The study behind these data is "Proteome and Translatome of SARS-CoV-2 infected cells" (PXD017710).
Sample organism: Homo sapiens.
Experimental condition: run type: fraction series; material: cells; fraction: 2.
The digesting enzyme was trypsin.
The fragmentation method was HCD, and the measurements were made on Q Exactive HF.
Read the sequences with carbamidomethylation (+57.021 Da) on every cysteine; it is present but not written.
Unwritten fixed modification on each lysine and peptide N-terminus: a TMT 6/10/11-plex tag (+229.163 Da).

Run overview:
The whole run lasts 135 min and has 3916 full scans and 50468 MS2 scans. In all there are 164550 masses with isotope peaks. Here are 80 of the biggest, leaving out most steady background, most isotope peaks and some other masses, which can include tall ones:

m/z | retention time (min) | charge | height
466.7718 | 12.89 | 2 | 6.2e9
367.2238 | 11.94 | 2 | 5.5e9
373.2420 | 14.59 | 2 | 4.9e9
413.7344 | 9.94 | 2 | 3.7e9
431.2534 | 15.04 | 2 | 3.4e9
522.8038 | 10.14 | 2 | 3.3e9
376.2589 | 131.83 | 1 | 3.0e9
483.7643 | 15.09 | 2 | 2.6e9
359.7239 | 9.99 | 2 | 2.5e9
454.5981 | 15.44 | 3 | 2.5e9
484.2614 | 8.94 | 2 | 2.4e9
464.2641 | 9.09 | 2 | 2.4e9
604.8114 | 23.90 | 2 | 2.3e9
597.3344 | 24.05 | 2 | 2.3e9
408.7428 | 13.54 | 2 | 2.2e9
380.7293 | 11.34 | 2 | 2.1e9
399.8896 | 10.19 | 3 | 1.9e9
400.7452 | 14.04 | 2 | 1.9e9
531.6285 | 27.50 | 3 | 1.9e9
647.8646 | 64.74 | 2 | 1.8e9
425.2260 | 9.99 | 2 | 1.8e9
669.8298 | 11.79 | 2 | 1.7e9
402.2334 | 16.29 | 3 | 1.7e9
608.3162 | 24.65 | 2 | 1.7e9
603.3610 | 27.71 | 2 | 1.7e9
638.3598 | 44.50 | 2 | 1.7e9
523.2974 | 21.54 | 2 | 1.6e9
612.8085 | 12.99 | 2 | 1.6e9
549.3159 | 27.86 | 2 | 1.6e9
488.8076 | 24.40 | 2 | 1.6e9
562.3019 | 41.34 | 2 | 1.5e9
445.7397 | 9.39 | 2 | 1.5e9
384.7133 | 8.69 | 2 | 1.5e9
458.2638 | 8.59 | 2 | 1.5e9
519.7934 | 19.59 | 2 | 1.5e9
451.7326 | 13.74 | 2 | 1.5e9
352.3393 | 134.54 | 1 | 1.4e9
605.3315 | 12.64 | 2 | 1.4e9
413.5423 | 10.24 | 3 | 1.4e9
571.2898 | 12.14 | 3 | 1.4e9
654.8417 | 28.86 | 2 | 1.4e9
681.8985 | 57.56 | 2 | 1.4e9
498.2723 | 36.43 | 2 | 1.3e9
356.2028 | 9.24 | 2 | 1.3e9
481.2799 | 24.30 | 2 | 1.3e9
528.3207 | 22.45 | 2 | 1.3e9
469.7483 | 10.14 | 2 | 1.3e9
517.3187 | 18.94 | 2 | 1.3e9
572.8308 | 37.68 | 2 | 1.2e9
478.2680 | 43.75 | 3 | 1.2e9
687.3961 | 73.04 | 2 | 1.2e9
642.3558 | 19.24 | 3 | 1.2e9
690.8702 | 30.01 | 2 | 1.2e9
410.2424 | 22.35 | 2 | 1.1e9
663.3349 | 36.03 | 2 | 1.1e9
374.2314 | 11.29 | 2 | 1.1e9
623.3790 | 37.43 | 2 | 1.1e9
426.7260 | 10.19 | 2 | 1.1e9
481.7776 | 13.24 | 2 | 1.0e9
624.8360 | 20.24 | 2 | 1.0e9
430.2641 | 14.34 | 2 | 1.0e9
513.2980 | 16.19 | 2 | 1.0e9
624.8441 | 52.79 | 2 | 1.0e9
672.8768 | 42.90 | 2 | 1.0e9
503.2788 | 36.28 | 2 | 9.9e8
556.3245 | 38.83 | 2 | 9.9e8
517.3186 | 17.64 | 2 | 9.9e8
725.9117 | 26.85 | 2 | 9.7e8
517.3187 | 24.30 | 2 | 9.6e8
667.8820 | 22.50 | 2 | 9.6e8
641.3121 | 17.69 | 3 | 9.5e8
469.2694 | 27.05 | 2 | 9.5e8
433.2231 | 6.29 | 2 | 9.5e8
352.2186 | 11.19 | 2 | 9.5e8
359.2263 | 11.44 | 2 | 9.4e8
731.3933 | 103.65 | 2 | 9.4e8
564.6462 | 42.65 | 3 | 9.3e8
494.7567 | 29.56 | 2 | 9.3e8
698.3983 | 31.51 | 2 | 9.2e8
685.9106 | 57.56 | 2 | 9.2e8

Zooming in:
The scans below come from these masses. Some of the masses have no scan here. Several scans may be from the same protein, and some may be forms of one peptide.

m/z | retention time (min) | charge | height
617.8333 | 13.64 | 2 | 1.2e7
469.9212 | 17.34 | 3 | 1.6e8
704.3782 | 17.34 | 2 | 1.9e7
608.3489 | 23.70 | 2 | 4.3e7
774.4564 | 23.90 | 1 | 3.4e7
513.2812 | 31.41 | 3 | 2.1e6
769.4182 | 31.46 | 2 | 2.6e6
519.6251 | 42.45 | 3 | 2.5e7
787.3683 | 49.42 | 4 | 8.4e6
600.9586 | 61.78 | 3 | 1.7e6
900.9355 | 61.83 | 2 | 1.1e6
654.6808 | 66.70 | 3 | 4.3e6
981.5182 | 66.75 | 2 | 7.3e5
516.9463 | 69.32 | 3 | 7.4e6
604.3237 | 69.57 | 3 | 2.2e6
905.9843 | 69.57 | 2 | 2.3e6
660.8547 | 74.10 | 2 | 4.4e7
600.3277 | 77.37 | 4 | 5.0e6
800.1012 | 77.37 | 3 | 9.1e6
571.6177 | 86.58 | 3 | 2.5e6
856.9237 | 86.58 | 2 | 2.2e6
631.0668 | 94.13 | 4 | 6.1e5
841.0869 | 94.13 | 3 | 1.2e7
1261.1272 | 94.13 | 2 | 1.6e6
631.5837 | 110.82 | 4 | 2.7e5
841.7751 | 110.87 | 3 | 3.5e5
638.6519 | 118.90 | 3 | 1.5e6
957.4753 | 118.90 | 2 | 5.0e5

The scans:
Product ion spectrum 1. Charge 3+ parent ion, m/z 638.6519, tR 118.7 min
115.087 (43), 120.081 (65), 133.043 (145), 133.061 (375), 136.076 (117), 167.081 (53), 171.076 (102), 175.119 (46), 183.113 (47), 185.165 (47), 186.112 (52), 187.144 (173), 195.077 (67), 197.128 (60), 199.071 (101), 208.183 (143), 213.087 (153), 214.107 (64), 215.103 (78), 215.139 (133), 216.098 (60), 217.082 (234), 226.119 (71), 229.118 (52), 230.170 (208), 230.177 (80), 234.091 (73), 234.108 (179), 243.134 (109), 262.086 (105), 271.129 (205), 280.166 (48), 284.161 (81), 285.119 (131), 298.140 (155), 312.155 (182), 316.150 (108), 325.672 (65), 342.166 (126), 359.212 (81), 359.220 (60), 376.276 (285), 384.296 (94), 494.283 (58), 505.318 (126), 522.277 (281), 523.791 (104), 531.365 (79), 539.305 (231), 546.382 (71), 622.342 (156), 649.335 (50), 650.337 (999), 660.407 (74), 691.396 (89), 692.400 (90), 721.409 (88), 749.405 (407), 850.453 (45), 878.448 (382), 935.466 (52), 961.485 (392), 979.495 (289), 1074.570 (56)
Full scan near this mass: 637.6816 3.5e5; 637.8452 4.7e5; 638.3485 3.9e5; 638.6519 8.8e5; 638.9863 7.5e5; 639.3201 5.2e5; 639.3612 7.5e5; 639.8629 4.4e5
Labelled peaks:
- 133.061: y1
- 234.108: y2
- 359.212: b1
- 522.277: b2
- 650.337: b3
- 749.405: b4
- 878.448: b5
- 979.495: b6
- 216.098: y2-H2O
- 217.082: y2-NH3
- 961.485: b6-H2O
- 1074.570: b7-H2O
- 494.283: a2
- 622.342: a3
- 721.409: a4
- 850.453: a5
- 187.144: int. TI-CO
- 197.128: int. TI-H2O
- 215.103: int. VD
- 215.139: int. TI
- 229.118: int. VE
- 234.091: int. CT-CO
- 262.086: int. CT
- 298.140: int. VDT-H2O
- 316.150: int. VDT
- 133.043: imm(C(cam))
- 136.076: imm(Y)
- 230.170: cleaved tag
Best hit: EYQVETIVDTLCTN, very high

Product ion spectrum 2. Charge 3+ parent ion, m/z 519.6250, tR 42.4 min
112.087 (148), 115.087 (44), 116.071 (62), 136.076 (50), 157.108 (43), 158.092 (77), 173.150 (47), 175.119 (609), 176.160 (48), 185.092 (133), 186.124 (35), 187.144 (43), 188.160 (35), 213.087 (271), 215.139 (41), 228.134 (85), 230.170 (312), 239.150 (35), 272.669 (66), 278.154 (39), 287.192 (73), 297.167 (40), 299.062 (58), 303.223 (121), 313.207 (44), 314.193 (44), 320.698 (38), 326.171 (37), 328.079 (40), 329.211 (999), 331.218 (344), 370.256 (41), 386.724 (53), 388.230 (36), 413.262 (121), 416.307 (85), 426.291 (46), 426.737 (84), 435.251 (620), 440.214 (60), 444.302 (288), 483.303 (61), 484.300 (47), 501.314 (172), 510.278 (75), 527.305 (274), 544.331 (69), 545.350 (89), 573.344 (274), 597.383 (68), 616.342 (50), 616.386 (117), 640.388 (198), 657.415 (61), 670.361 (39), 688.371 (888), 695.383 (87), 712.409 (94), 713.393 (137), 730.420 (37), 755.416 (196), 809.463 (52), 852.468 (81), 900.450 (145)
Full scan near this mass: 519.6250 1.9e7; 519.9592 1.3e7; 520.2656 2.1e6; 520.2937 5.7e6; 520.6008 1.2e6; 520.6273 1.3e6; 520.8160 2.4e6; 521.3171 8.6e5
Labelled peaks:
- 175.119: y1
- 544.331: y4
- 272.669: y4^2
- 657.415: y5
- 329.211: y5^2
- 386.724: y6^2
- 435.251: y7^2
- 331.218: b1
- 444.302: b2
- 573.344: b3
- 688.371: b4
- 900.450: b6
- 157.108: y1-H2O
- 158.092: y1-NH3
- 313.207: y2-H2O
- 314.193: y2-NH3
- 413.262: y3-NH3
- 527.305: y4-NH3
- 640.388: y5-NH3
- 320.698: y5-NH3^2
- 755.416: y6-NH3
- 852.468: y7-NH3
- 426.737: y7-NH3^2
- 426.291: b2-H2O
- 670.361: b4-H2O
- 303.223: a1
- 416.307: a2
- 545.350: a3
- 185.092: int. DP-CO
- 213.087: int. DP
- 228.134: int. LN
- 326.171: int. PDL
- 440.214: int. PDLN
- 483.303: int. LNVR
- 695.383: int. PDLNVR
- 112.087: imm(R-NH3)
- 230.170: cleaved tag
Best hit: TLEDPDLNVRR, very high

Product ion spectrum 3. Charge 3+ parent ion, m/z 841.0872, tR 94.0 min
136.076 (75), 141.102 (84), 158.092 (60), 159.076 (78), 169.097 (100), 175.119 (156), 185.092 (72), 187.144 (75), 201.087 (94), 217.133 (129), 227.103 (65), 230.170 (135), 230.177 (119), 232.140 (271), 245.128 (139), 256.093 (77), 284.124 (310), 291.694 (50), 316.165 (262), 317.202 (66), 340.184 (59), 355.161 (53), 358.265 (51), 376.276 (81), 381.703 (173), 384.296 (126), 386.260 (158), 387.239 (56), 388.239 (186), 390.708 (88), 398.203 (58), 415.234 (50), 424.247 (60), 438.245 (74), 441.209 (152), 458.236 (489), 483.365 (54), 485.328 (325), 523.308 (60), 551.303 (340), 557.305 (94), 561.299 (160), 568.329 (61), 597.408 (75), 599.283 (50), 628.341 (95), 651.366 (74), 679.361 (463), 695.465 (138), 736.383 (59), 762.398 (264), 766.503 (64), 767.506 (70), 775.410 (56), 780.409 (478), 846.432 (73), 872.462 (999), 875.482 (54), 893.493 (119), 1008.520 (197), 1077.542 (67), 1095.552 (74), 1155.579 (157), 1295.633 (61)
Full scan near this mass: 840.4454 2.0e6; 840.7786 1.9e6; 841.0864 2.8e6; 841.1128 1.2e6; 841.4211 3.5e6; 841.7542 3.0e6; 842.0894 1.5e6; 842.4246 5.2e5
Labelled peaks:
- 175.119: y1
- 232.140: y2
- 458.236: y4
- 557.305: y5
- 628.341: y6
- 775.410: y7
- 872.462: y8
- 1155.579: y11
- 317.202: b1
- 388.239: b2
- 551.303: b3
- 679.361: b4
- 780.409: b5
- 893.493: b6
- 1008.520: b7
- 1095.552: b8
- 1295.633: b10
- 158.092: y1-NH3
- 441.209: y4-NH3
- 762.398: b5-H2O
- 875.482: b6-H2O
- 1077.542: b8-H2O
- 523.308: a3
- 651.366: a4
- 141.102: int. AP-CO
- 159.076: int. SA
- 169.097: int. AP
- 201.087: int. AE
- 217.133: int. PF-CO
- 227.103: int. PE
- 245.128: int. PF
- 284.124: int. PAD
- 316.165: int. PFA
- 355.161: int. APAD
- 415.234: int. PFAV
- 599.283: int. PADPFA
- 136.076: imm(Y)
- 230.170: cleaved tag
Best hit: SAYQTIDSAEAPADPFAVPEGR, very high

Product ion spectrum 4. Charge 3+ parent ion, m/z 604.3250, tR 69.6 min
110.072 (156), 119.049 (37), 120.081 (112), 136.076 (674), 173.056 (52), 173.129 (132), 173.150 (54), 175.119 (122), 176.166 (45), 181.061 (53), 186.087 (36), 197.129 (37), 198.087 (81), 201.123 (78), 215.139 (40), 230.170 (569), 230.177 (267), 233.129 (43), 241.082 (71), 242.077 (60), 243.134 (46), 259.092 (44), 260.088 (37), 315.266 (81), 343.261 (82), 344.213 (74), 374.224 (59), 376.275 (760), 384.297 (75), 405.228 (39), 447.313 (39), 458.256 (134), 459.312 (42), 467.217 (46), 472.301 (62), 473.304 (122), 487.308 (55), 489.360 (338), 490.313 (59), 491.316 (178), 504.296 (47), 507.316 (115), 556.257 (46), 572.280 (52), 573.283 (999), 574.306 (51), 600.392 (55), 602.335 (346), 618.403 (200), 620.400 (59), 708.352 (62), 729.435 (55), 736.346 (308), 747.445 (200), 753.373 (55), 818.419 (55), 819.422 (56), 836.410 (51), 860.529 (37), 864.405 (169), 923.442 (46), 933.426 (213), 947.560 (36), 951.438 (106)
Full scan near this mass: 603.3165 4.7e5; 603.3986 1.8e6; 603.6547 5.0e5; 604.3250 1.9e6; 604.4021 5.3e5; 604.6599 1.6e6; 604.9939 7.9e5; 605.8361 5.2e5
Labelled peaks:
- 376.275: y1
- 489.360: y2
- 618.403: y3
- 747.445: y4
- 374.224: y4^2
- 860.529: y5
- 947.560: y6
- 344.213: b1
- 458.256: b2
- 573.283: b3
- 736.346: b4
- 864.405: b5
- 951.438: b6
- 600.392: y3-H2O
- 729.435: y4-H2O
- 556.257: b3-NH3
- 933.426: b6-H2O
- 708.352: a4
- 836.410: a5
- 923.442: a6
- 173.129: int. SI-CO
- 201.123: int. SI
- 215.139: int. IE-CO
- 241.082: int. EE-H2O
- 243.134: int. IE
- 259.092: int. EE
- 136.076: imm(Y)
- 230.170: cleaved tag
Best hit: NNDYQSIEELK, very high

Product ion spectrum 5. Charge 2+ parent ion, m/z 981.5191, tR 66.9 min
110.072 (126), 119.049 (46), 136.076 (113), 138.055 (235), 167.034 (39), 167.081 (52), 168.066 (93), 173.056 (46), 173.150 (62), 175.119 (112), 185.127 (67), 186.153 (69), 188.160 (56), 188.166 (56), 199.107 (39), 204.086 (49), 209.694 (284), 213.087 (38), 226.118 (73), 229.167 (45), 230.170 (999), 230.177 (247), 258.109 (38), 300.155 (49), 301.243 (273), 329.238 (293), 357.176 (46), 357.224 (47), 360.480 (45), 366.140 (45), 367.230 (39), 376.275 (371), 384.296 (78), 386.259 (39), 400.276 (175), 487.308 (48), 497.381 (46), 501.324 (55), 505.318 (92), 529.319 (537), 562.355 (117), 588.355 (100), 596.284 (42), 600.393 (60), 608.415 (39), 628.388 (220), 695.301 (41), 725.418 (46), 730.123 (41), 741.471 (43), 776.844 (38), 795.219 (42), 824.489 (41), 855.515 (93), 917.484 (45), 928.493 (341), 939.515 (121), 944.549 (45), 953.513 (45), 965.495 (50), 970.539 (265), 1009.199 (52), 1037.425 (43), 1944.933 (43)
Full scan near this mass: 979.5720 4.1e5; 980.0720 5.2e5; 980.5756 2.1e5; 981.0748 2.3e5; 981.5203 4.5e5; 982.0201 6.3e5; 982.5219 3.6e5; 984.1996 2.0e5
Labelled peaks:
- 376.275: y1
- 505.318: y2
- 329.238: b1
- 400.276: b2
- 529.319: b3
- 628.388: b4
- 741.471: b5
- 855.515: b6
- 970.539: b7
- 487.308: y2-H2O
- 588.355: y3-CH4SO
- 928.493: y6-CH4SO
- 953.513: b7-NH3
- 301.243: a1
- 501.324: a3
- 600.393: a4
- 300.155: int. AEV
- 230.170: cleaved tag
Best hit: VAEVLNDPENM[Oxidation]EK, very high

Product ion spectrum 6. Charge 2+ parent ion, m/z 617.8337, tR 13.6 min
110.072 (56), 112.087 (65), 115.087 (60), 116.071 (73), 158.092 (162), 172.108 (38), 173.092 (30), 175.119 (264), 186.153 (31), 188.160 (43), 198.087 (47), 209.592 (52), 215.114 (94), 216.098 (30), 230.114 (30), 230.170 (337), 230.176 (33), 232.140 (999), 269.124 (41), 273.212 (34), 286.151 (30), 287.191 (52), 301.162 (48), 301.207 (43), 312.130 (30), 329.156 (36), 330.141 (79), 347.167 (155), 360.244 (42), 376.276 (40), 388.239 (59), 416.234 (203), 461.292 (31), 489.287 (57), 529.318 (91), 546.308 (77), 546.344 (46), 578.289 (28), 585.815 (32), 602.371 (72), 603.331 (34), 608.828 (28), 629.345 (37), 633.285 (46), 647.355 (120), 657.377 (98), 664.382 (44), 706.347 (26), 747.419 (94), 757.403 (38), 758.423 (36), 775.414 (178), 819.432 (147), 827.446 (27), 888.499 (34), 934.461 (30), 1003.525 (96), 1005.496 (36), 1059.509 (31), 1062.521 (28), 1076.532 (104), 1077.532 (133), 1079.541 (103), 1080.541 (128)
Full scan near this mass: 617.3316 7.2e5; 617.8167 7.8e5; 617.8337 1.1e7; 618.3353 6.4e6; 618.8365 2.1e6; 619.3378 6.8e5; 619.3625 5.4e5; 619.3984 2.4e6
Labelled peaks:
- 175.119: y1
- 578.289: y5
- 706.347: y6
- 819.432: y7
- 934.461: y8
- 301.207: b1
- 416.234: b2
- 529.318: b3
- 657.377: b4
- 758.423: b5
- 158.092: y1-NH3
- 286.151: y2-NH3
- 827.446: b6-H2O
- 273.212: a1
- 388.239: a2
- 608.828: prec-H2O^2
- 112.087: imm(R-NH3)
- 230.170: cleaved tag
Best hit: ADLQTSSQR, very high

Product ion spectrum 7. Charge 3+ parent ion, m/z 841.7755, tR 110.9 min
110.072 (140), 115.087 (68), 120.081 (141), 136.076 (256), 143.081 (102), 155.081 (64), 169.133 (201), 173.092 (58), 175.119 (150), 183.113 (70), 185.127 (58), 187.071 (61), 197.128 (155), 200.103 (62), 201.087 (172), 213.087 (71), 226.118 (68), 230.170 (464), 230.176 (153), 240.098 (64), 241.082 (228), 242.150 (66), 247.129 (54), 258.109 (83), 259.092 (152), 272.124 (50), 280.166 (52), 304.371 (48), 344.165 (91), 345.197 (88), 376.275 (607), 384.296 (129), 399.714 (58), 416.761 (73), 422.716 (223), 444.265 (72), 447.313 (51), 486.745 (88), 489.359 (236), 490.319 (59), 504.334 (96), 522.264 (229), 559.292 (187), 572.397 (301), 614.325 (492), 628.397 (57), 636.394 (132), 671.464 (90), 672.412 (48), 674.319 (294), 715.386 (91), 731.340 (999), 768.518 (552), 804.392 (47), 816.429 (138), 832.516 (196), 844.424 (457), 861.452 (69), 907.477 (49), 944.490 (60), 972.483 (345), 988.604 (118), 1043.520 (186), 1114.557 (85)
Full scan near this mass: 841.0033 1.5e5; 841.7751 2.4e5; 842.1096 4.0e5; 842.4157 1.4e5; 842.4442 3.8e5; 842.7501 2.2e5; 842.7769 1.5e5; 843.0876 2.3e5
Labelled peaks:
- 376.275: y1
- 489.359: y2
- 636.394: y3
- 832.516: y5
- 416.761: y5^2
- 345.197: b1
- 444.265: b2
- 559.292: b3
- 674.319: b4
- 731.340: b5
- 844.424: b6
- 972.483: b7
- 1043.520: b8
- 1114.557: b9
- 572.397: y3-CH4SO
- 671.464: y4-CH4SO
- 768.518: y5-CH4SO
- 988.604: y7-CH4SO
- 816.429: a6
- 944.490: a7
- 115.087: int. AA-CO
- 143.081: int. AA
- 169.133: int. PV-CO
- 173.092: int. AE-CO
- 197.128: int. PV
- 200.103: int. QA
- 201.087: int. AE
- 241.082: int. EE-H2O
- 242.150: int. LQ
- 259.092: int. EE
- 272.124: int. AAE
- 344.165: int. PVM[Oxidation]
- 136.076: imm(Y)
- 230.170: cleaved tag
Best hit: DVDDGLQAAEEVGYPVM[Oxidation]IK, very high

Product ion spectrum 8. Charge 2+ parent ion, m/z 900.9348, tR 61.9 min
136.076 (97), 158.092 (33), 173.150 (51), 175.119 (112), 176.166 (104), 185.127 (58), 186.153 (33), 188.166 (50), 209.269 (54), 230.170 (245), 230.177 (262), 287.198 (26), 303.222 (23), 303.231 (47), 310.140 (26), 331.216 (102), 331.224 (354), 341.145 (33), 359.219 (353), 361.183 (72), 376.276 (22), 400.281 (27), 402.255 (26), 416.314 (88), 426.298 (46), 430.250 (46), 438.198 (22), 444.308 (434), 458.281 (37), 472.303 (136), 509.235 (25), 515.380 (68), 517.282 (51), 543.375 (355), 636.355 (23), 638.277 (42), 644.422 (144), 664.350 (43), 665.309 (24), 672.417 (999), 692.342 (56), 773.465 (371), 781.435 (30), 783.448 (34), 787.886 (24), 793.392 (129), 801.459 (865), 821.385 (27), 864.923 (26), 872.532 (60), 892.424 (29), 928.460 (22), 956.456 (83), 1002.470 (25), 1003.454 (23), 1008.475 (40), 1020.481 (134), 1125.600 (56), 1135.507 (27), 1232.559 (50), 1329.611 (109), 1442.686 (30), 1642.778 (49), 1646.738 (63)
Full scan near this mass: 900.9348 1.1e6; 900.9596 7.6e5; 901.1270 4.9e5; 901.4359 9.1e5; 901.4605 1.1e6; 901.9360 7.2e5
Labelled peaks:
- 175.119: y1
- 361.183: y3
- 1008.475: y8
- 430.250: b2
- 517.282: b3
- 664.350: b4
- 793.392: b5
- 956.456: b6
- 158.092: y1-NH3
- 331.216: a1
- 402.255: a2
- 636.355: a4
- 928.460: a6
- 892.424: prec-NH3^2
- 136.076: imm(Y)
- 230.170: cleaved tag
Best hit: EASFEYLQNEGER, very high

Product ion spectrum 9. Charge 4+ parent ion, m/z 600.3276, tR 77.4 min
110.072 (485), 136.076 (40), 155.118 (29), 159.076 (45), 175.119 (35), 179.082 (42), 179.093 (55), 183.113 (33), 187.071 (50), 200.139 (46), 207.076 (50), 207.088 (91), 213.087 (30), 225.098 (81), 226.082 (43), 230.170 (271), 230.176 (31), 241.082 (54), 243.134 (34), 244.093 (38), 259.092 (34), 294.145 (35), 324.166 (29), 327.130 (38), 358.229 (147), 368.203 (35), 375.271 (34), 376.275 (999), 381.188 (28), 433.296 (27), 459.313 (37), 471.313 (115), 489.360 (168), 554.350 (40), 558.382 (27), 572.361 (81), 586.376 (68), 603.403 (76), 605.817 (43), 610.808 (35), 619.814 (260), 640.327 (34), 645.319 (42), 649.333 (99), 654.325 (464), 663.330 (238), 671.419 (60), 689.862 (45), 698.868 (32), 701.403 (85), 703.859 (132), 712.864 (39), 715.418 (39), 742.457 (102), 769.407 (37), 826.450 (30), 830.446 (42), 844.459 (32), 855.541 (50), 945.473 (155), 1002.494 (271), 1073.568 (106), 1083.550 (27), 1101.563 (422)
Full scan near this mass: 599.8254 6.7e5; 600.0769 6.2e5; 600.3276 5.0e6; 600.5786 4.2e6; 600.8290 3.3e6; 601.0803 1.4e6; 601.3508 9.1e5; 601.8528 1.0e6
Labelled peaks:
- 376.275: y1
- 489.360: y2
- 603.403: y3
- 358.229: b1
- 471.313: b2
- 572.361: b3
- 701.403: b4
- 830.446: b5
- 945.473: b6
- 1002.494: b7
- 1101.563: b8
- 619.814: b9^2
- 663.330: b10^2
- 712.864: b11^2
- 769.407: b12^2
- 586.376: y3-NH3
- 715.418: y4-NH3
- 844.459: y5-NH3
- 554.350: b3-H2O
- 1083.550: b8-H2O
- 610.808: b9-H2O^2
- 654.325: b10-H2O^2
- 703.859: b11-H2O^2
- 1073.568: a8
- 207.088: int. HS-H2O
- 225.098: int. HS
- 226.082: int. EN-H2O
- 241.082: int. EE-H2O
- 243.134: int. IE
- 244.093: int. EN
- 259.092: int. EE
- 324.166: int. VHS
- 381.188: int. GVHS
- 110.072: imm(H)
- 230.170: cleaved tag
Best hit: QLTEEDGVHSVIEENIK, very high

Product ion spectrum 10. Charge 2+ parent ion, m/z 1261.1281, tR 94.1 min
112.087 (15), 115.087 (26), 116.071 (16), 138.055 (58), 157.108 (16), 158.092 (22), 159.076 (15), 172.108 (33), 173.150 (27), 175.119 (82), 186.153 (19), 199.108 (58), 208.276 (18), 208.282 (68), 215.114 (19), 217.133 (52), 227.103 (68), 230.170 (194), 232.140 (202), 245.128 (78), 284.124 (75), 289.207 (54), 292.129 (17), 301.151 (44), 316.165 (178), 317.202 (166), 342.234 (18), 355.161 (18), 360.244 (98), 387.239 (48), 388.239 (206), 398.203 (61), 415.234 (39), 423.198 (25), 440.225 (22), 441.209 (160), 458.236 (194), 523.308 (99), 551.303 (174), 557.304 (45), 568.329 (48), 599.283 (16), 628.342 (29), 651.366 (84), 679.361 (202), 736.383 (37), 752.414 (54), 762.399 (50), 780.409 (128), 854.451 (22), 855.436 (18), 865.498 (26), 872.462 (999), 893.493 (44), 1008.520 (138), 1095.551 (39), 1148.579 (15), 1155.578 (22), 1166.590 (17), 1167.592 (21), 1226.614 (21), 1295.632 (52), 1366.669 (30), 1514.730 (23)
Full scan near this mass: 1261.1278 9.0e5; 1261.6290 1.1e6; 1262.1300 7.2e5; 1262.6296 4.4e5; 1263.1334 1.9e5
The same neutral mass as scan 3, at another charge and at about the same time. Shared peaks include that scan's b10, y1, y2, y4, y5, y6, y8 and y11.
Labelled peaks:
- 175.119: y1
- 232.140: y2
- 458.236: y4
- 557.304: y5
- 628.342: y6
- 872.462: y8
- 1155.578: y11
- 1226.614: y12
- 317.202: b1
- 388.239: b2
- 551.303: b3
- 679.361: b4
- 780.409: b5
- 893.493: b6
- 1008.520: b7
- 1095.551: b8
- 1166.590: b9
- 1295.632: b10
- 1366.669: b11
- 157.108: y1-H2O
- 158.092: y1-NH3
- 215.114: y2-NH3
- 440.225: y4-H2O
- 441.209: y4-NH3
- 854.451: y8-H2O
- 855.436: y8-NH3
- 762.399: b5-H2O
- 1148.579: b9-H2O
- 289.207: a1
- 360.244: a2
- 523.308: a3
- 651.366: a4
- 752.414: a5
- 865.498: a6
- 159.076: int. SA
- 199.108: int. PE-CO
- 217.133: int. PF-CO
- 227.103: int. PE
- 245.128: int. PF
- 284.124: int. PAD
- 292.129: int. YQ
- 316.165: int. PFA
- 355.161: int. APAD
- 415.234: int. PFAV
- 599.283: int. PADPFA
- 112.087: imm(R-NH3)
- 230.170: cleaved tag
- 1167.592: b9 13C
Best hit: SAYQTIDSAEAPADPFAVPEGR, very high

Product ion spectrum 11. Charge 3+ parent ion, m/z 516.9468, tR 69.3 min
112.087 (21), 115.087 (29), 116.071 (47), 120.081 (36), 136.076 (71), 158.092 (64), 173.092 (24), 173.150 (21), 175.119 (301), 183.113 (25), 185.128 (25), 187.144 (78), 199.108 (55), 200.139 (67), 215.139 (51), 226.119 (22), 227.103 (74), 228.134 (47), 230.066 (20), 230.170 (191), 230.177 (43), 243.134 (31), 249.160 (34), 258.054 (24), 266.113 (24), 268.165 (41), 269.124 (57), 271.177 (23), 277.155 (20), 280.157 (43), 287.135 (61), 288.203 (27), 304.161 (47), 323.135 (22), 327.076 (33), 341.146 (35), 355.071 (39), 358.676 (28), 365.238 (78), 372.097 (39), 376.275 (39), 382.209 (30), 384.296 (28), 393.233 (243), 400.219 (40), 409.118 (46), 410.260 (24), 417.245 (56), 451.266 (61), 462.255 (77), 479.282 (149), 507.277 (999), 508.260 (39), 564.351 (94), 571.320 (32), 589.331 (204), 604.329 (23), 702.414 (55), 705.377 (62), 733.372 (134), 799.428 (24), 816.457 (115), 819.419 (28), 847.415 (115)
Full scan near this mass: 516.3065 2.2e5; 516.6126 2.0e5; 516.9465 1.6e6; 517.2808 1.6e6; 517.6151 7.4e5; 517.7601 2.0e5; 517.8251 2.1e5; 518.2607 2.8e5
Labelled peaks:
- 175.119: y1
- 304.161: y2
- 417.245: y3
- 589.331: y5
- 702.414: y6
- 816.457: y7
- 393.233: b1
- 507.277: b2
- 604.329: b3
- 733.372: b4
- 847.415: b5
- 158.092: y1-NH3
- 287.135: y2-NH3
- 400.219: y3-NH3
- 571.320: y5-H2O
- 799.428: y7-NH3
- 365.238: a1
- 479.282: a2
- 705.377: a4
- 819.419: a5
- 173.092: int. AT
- 185.128: int. LA
- 187.144: int. TL-CO
- 199.108: int. PE-CO
- 200.139: int. NL-CO
- 215.139: int. TL
- 227.103: int. PE
- 228.134: int. NL
- 243.134: int. LE
- 323.135: int. NPE-H2O
- 341.146: int. NPE
- 112.087: imm(R-NH3)
- 136.076: imm(Y)
- 230.170: cleaved tag
Best hit: YNPENLATLER, very high

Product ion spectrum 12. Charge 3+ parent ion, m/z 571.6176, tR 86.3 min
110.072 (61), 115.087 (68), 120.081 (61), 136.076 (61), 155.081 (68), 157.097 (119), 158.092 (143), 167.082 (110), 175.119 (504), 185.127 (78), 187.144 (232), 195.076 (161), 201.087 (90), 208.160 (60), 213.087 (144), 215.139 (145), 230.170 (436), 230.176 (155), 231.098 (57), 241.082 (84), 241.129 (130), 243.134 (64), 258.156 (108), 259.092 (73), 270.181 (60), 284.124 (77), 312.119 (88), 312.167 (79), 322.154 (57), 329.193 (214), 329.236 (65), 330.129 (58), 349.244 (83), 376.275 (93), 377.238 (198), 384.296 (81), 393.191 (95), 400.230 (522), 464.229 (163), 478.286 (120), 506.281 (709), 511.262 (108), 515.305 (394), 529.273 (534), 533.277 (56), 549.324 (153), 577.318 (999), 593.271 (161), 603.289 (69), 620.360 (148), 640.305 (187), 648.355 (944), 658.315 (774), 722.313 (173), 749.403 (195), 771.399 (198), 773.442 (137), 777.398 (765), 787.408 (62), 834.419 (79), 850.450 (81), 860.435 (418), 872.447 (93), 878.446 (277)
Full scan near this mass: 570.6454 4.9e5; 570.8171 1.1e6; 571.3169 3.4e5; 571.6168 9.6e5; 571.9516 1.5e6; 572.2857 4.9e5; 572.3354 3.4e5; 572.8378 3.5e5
Labelled peaks:
- 175.119: y1
- 322.154: y2
- 393.191: y3
- 464.229: y4
- 593.271: y5
- 722.313: y6
- 377.238: b1
- 506.281: b2
- 577.318: b3
- 648.355: b4
- 777.398: b5
- 878.446: b6
- 158.092: y1-NH3
- 258.156: y2-CH4SO
- 329.193: y3-CH4SO
- 400.230: y4-CH4SO
- 529.273: y5-CH4SO
- 658.315: y6-CH4SO
- 771.399: y7-CH4SO
- 872.447: y8-CH4SO
- 860.435: b6-H2O
- 349.244: a1
- 478.286: a2
- 549.324: a3
- 620.360: a4
- 749.403: a5
- 850.450: a6
- 187.144: int. TL-CO
- 201.087: int. EA
- 213.087: int. ET-H2O
- 215.139: int. TL
- 231.098: int. ET
- 241.082: int. EE-H2O
- 243.134: int. LE
- 259.092: int. EE
- 312.119: int. EEA-H2O
- 330.129: int. EEA
- 120.081: imm(F)
- 230.170: cleaved tag
Best hit: FEAAETLEEAAM[Oxidation]R, very high

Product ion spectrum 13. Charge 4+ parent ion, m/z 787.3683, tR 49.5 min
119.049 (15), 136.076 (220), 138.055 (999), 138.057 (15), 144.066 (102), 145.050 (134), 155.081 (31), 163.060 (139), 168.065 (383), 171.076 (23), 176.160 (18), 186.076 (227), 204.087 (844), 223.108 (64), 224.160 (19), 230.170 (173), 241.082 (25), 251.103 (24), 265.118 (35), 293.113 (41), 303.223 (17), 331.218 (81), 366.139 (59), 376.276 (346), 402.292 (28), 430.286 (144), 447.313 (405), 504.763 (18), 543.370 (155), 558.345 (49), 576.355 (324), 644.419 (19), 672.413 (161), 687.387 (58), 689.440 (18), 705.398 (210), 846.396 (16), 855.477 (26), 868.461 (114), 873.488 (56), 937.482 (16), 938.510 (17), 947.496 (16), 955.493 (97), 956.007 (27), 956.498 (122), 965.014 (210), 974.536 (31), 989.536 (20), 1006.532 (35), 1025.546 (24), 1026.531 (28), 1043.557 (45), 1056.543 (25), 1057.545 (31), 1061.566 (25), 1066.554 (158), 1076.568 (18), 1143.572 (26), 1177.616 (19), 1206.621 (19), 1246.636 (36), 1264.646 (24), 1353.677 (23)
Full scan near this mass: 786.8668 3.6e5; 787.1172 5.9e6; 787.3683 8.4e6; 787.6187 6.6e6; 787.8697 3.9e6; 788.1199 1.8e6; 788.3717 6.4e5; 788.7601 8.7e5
Labelled peaks:
- 376.276: y1
- 447.313: y2
- 224.160: y2^2
- 576.355: y3
- 705.398: y4
- 868.461: y5
- 955.493: y6
- 1056.543: y7
- 1143.572: y8
- 331.218: b1
- 430.286: b2
- 543.370: b3
- 672.413: b4
- 873.488: b6
- 974.536: b7
- 1061.566: b8
- 1353.677: b10
- 558.345: y3-H2O
- 687.387: y4-H2O
- 937.482: y6-H2O
- 855.477: b6-H2O
- 1043.557: b8-H2O
- 1206.621: b9-H2O
- 303.223: a1
- 402.292: a2
- 644.419: a4
- 138.055: HexNAc fragment oxonium
- 144.066: HexNAc fragment oxonium
- 168.065: HexNAc-2H2O oxonium
- 186.076: HexNAc-H2O oxonium
- 204.087: HexNAc oxonium
- 366.139: HexHexNAc oxonium
- 965.014: Y0^2
- 1066.554: Y1^2
- 223.108: int. SY-CO
- 251.103: int. SY
- 265.118: int. YE-CO
- 293.113: int. YE
- 136.076: imm(Y)
- 230.170: cleaved tag
- 956.498: y6 13C
- 1057.545: y7 13C
Best hit: TVLEN[Glycan:HexNAc2Hex5]STSYEEAK with an M+1 precursor, high

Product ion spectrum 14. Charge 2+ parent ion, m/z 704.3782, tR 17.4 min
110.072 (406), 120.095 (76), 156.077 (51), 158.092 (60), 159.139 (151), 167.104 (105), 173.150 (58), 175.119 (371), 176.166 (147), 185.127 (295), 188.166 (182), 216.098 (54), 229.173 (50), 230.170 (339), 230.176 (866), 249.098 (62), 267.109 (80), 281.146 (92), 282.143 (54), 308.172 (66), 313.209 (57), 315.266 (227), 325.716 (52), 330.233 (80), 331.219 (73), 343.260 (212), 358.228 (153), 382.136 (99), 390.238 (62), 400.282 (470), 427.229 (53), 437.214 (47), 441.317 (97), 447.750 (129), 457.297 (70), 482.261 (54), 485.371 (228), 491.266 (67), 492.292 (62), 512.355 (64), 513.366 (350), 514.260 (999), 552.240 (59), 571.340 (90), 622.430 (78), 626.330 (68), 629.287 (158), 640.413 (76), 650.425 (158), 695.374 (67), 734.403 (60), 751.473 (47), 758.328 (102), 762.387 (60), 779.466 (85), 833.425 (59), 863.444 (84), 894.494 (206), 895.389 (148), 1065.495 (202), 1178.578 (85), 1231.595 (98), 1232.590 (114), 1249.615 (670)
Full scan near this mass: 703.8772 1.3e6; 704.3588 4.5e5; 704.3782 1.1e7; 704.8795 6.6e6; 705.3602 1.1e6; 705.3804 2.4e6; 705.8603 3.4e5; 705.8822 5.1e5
Labelled peaks:
- 175.119: y1
- 331.219: y2
- 358.228: b1
- 457.297: b2
- 571.340: b3
- 734.403: b4
- 863.444: b5
- 158.092: y1-NH3
- 313.209: y2-H2O
- 330.233: a1
- 695.374: prec-H2O^2
- 230.170: cleaved tag
Best hit: QVNYEVDRR, high

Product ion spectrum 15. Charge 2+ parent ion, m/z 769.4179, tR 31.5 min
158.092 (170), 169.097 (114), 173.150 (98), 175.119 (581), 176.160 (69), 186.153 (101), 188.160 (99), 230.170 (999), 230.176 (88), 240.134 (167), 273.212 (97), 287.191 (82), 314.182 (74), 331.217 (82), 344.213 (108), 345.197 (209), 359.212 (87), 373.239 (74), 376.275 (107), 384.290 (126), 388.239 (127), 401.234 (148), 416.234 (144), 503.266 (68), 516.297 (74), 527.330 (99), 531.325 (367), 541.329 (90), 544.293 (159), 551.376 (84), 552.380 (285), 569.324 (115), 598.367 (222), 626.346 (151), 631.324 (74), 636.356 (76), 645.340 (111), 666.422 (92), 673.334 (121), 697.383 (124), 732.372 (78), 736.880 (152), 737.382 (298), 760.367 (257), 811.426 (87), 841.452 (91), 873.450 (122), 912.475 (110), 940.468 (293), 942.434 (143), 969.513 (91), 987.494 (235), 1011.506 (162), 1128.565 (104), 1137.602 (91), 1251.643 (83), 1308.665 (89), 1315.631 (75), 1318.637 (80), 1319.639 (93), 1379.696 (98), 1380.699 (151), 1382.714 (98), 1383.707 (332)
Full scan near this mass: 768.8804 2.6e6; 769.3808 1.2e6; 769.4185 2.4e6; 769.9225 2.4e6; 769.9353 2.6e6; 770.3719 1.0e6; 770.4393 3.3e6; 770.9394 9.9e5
Labelled peaks:
- 175.119: y1
- 527.330: y5
- 598.367: y6
- 841.452: y9
- 969.513: y11
- 1137.602: y13
- 1251.643: y15
- 287.191: b1
- 344.213: b2
- 401.234: b3
- 569.324: b5
- 626.346: b6
- 697.383: b7
- 811.426: b9
- 940.468: b10
- 1011.506: b11
- 158.092: y1-NH3
- 373.239: a3
- 541.329: a5
- 912.475: a10
- 240.134: int. APA
- 230.170: cleaved tag
Best hit: GGGPAGAGGEAPAALR, very high

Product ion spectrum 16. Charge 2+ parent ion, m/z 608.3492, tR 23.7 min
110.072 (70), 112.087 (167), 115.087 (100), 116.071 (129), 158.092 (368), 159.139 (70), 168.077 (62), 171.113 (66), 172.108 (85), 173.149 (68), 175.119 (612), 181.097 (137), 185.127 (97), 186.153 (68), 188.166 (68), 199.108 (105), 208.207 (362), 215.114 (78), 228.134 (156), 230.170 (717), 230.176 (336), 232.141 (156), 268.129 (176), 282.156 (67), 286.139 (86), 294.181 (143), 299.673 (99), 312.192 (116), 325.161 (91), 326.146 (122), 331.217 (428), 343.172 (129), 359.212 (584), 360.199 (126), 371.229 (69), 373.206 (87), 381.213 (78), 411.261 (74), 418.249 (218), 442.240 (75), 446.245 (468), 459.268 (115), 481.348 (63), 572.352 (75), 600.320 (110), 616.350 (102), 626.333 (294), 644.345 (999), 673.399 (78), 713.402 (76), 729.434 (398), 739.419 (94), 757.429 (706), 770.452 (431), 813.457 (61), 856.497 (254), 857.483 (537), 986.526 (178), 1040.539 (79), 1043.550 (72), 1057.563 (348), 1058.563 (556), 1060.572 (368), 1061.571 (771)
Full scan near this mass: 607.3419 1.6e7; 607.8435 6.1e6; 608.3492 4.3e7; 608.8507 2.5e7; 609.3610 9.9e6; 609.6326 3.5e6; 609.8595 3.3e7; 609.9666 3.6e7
Labelled peaks:
- 175.119: y1
- 232.141: y2
- 360.199: y3
- 459.268: y4
- 572.352: y5
- 673.399: y6
- 770.452: y7
- 857.483: y8
- 359.212: b1
- 446.245: b2
- 644.345: b4
- 757.429: b5
- 856.497: b6
- 158.092: y1-NH3
- 215.114: y2-NH3
- 343.172: y3-NH3
- 442.240: y4-NH3
- 626.333: b4-H2O
- 739.419: b5-H2O
- 331.217: a1
- 418.249: a2
- 616.350: a4
- 729.434: a5
- 171.113: int. PT-CO
- 181.097: int. PT-H2O
- 199.108: int. PT
- 228.134: int. VQ
- 268.129: int. SPT-H2O
- 286.139: int. SPT
- 294.181: int. PTI-H2O
- 312.192: int. PTI
- 411.261: int. PTIV
- 112.087: imm(R-NH3)
- 230.170: cleaved tag
Best hit: ESPTIVQGR, very high

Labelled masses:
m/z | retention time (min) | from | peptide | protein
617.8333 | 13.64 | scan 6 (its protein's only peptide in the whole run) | ADLQTSSQR | TRAPPC13 (rests on one peptide)
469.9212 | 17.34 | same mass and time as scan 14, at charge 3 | QVNYEVDRR | ACACA
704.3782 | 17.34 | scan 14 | QVNYEVDRR | ACACA
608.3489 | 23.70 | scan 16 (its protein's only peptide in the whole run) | ESPTIVQGR | HARS2 (rests on one peptide)
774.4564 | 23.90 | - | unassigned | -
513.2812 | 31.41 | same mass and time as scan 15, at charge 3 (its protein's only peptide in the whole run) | GGGPAGAGGEAPAALR | EXOSC6 (rests on one peptide)
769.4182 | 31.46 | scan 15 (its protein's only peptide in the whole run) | GGGPAGAGGEAPAALR | EXOSC6 (rests on one peptide)
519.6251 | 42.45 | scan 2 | TLEDPDLNVRR | CAND1
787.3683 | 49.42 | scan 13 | TVLEN[Glycan:HexNAc2Hex5]STSYEEAK with an M+1 precursor | ASAH1
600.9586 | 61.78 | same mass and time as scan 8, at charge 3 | EASFEYLQNEGER | ACACA (or a close relative)
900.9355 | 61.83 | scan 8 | EASFEYLQNEGER | ACACA (or a close relative)
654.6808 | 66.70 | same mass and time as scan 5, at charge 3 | VAEVLNDPENM[Oxidation]EK | KLC1
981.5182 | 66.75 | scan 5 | VAEVLNDPENM[Oxidation]EK | KLC1
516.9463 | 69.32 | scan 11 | YNPENLATLER | EIF3K
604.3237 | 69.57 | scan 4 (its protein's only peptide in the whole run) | NNDYQSIEELK | BRD7 (rests on one peptide)
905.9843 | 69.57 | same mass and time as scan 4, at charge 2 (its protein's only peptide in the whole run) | NNDYQSIEELK | BRD7 (rests on one peptide)
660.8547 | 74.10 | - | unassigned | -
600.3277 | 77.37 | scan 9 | QLTEEDGVHSVIEENIK | ACACA
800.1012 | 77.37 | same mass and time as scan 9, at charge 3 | QLTEEDGVHSVIEENIK | ACACA
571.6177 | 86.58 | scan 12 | FEAAETLEEAAM[Oxidation]R | KLC1
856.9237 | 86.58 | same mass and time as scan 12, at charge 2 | FEAAETLEEAAM[Oxidation]R | KLC1
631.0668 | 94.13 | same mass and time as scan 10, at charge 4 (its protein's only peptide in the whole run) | SAYQTIDSAEAPADPFAVPEGR | AGTRAP (rests on one peptide)
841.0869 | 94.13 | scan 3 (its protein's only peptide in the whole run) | SAYQTIDSAEAPADPFAVPEGR | AGTRAP (rests on one peptide)
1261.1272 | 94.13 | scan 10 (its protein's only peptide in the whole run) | SAYQTIDSAEAPADPFAVPEGR | AGTRAP (rests on one peptide)
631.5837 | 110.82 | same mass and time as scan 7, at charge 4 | DVDDGLQAAEEVGYPVM[Oxidation]IK | ACACA
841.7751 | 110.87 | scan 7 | DVDDGLQAAEEVGYPVM[Oxidation]IK | ACACA
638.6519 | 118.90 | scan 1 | EYQVETIVDTLCTN | CAND1 (or a close relative)
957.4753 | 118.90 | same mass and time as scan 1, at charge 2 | EYQVETIVDTLCTN | CAND1 (or a close relative)

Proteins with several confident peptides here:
- Scans 1 and 2: 2 peptides of Cullin-associated NEDD8-dissociated protein 1 (CAND1, Q86VP6). These scans cover residues 81-94 and 1014-1024 of its 1230 residues. 1 of the peptides could also come from a close relative.
- Scans 5 and 12: 2 peptides of Kinesin light chain 1 (KLC1, Q07866). These scans cover residues 480-492 and 506-518 of its 573 residues.
- Scans 7, 8, 9 and 14: 4 peptides of Acetyl-CoA carboxylase 1 (ACACA, Q13085). These scans cover residues 293-311, 1339-1347, 1436-1448 and 2277-2293 of its 2346 residues. 1 of the peptides could also come from a close relative.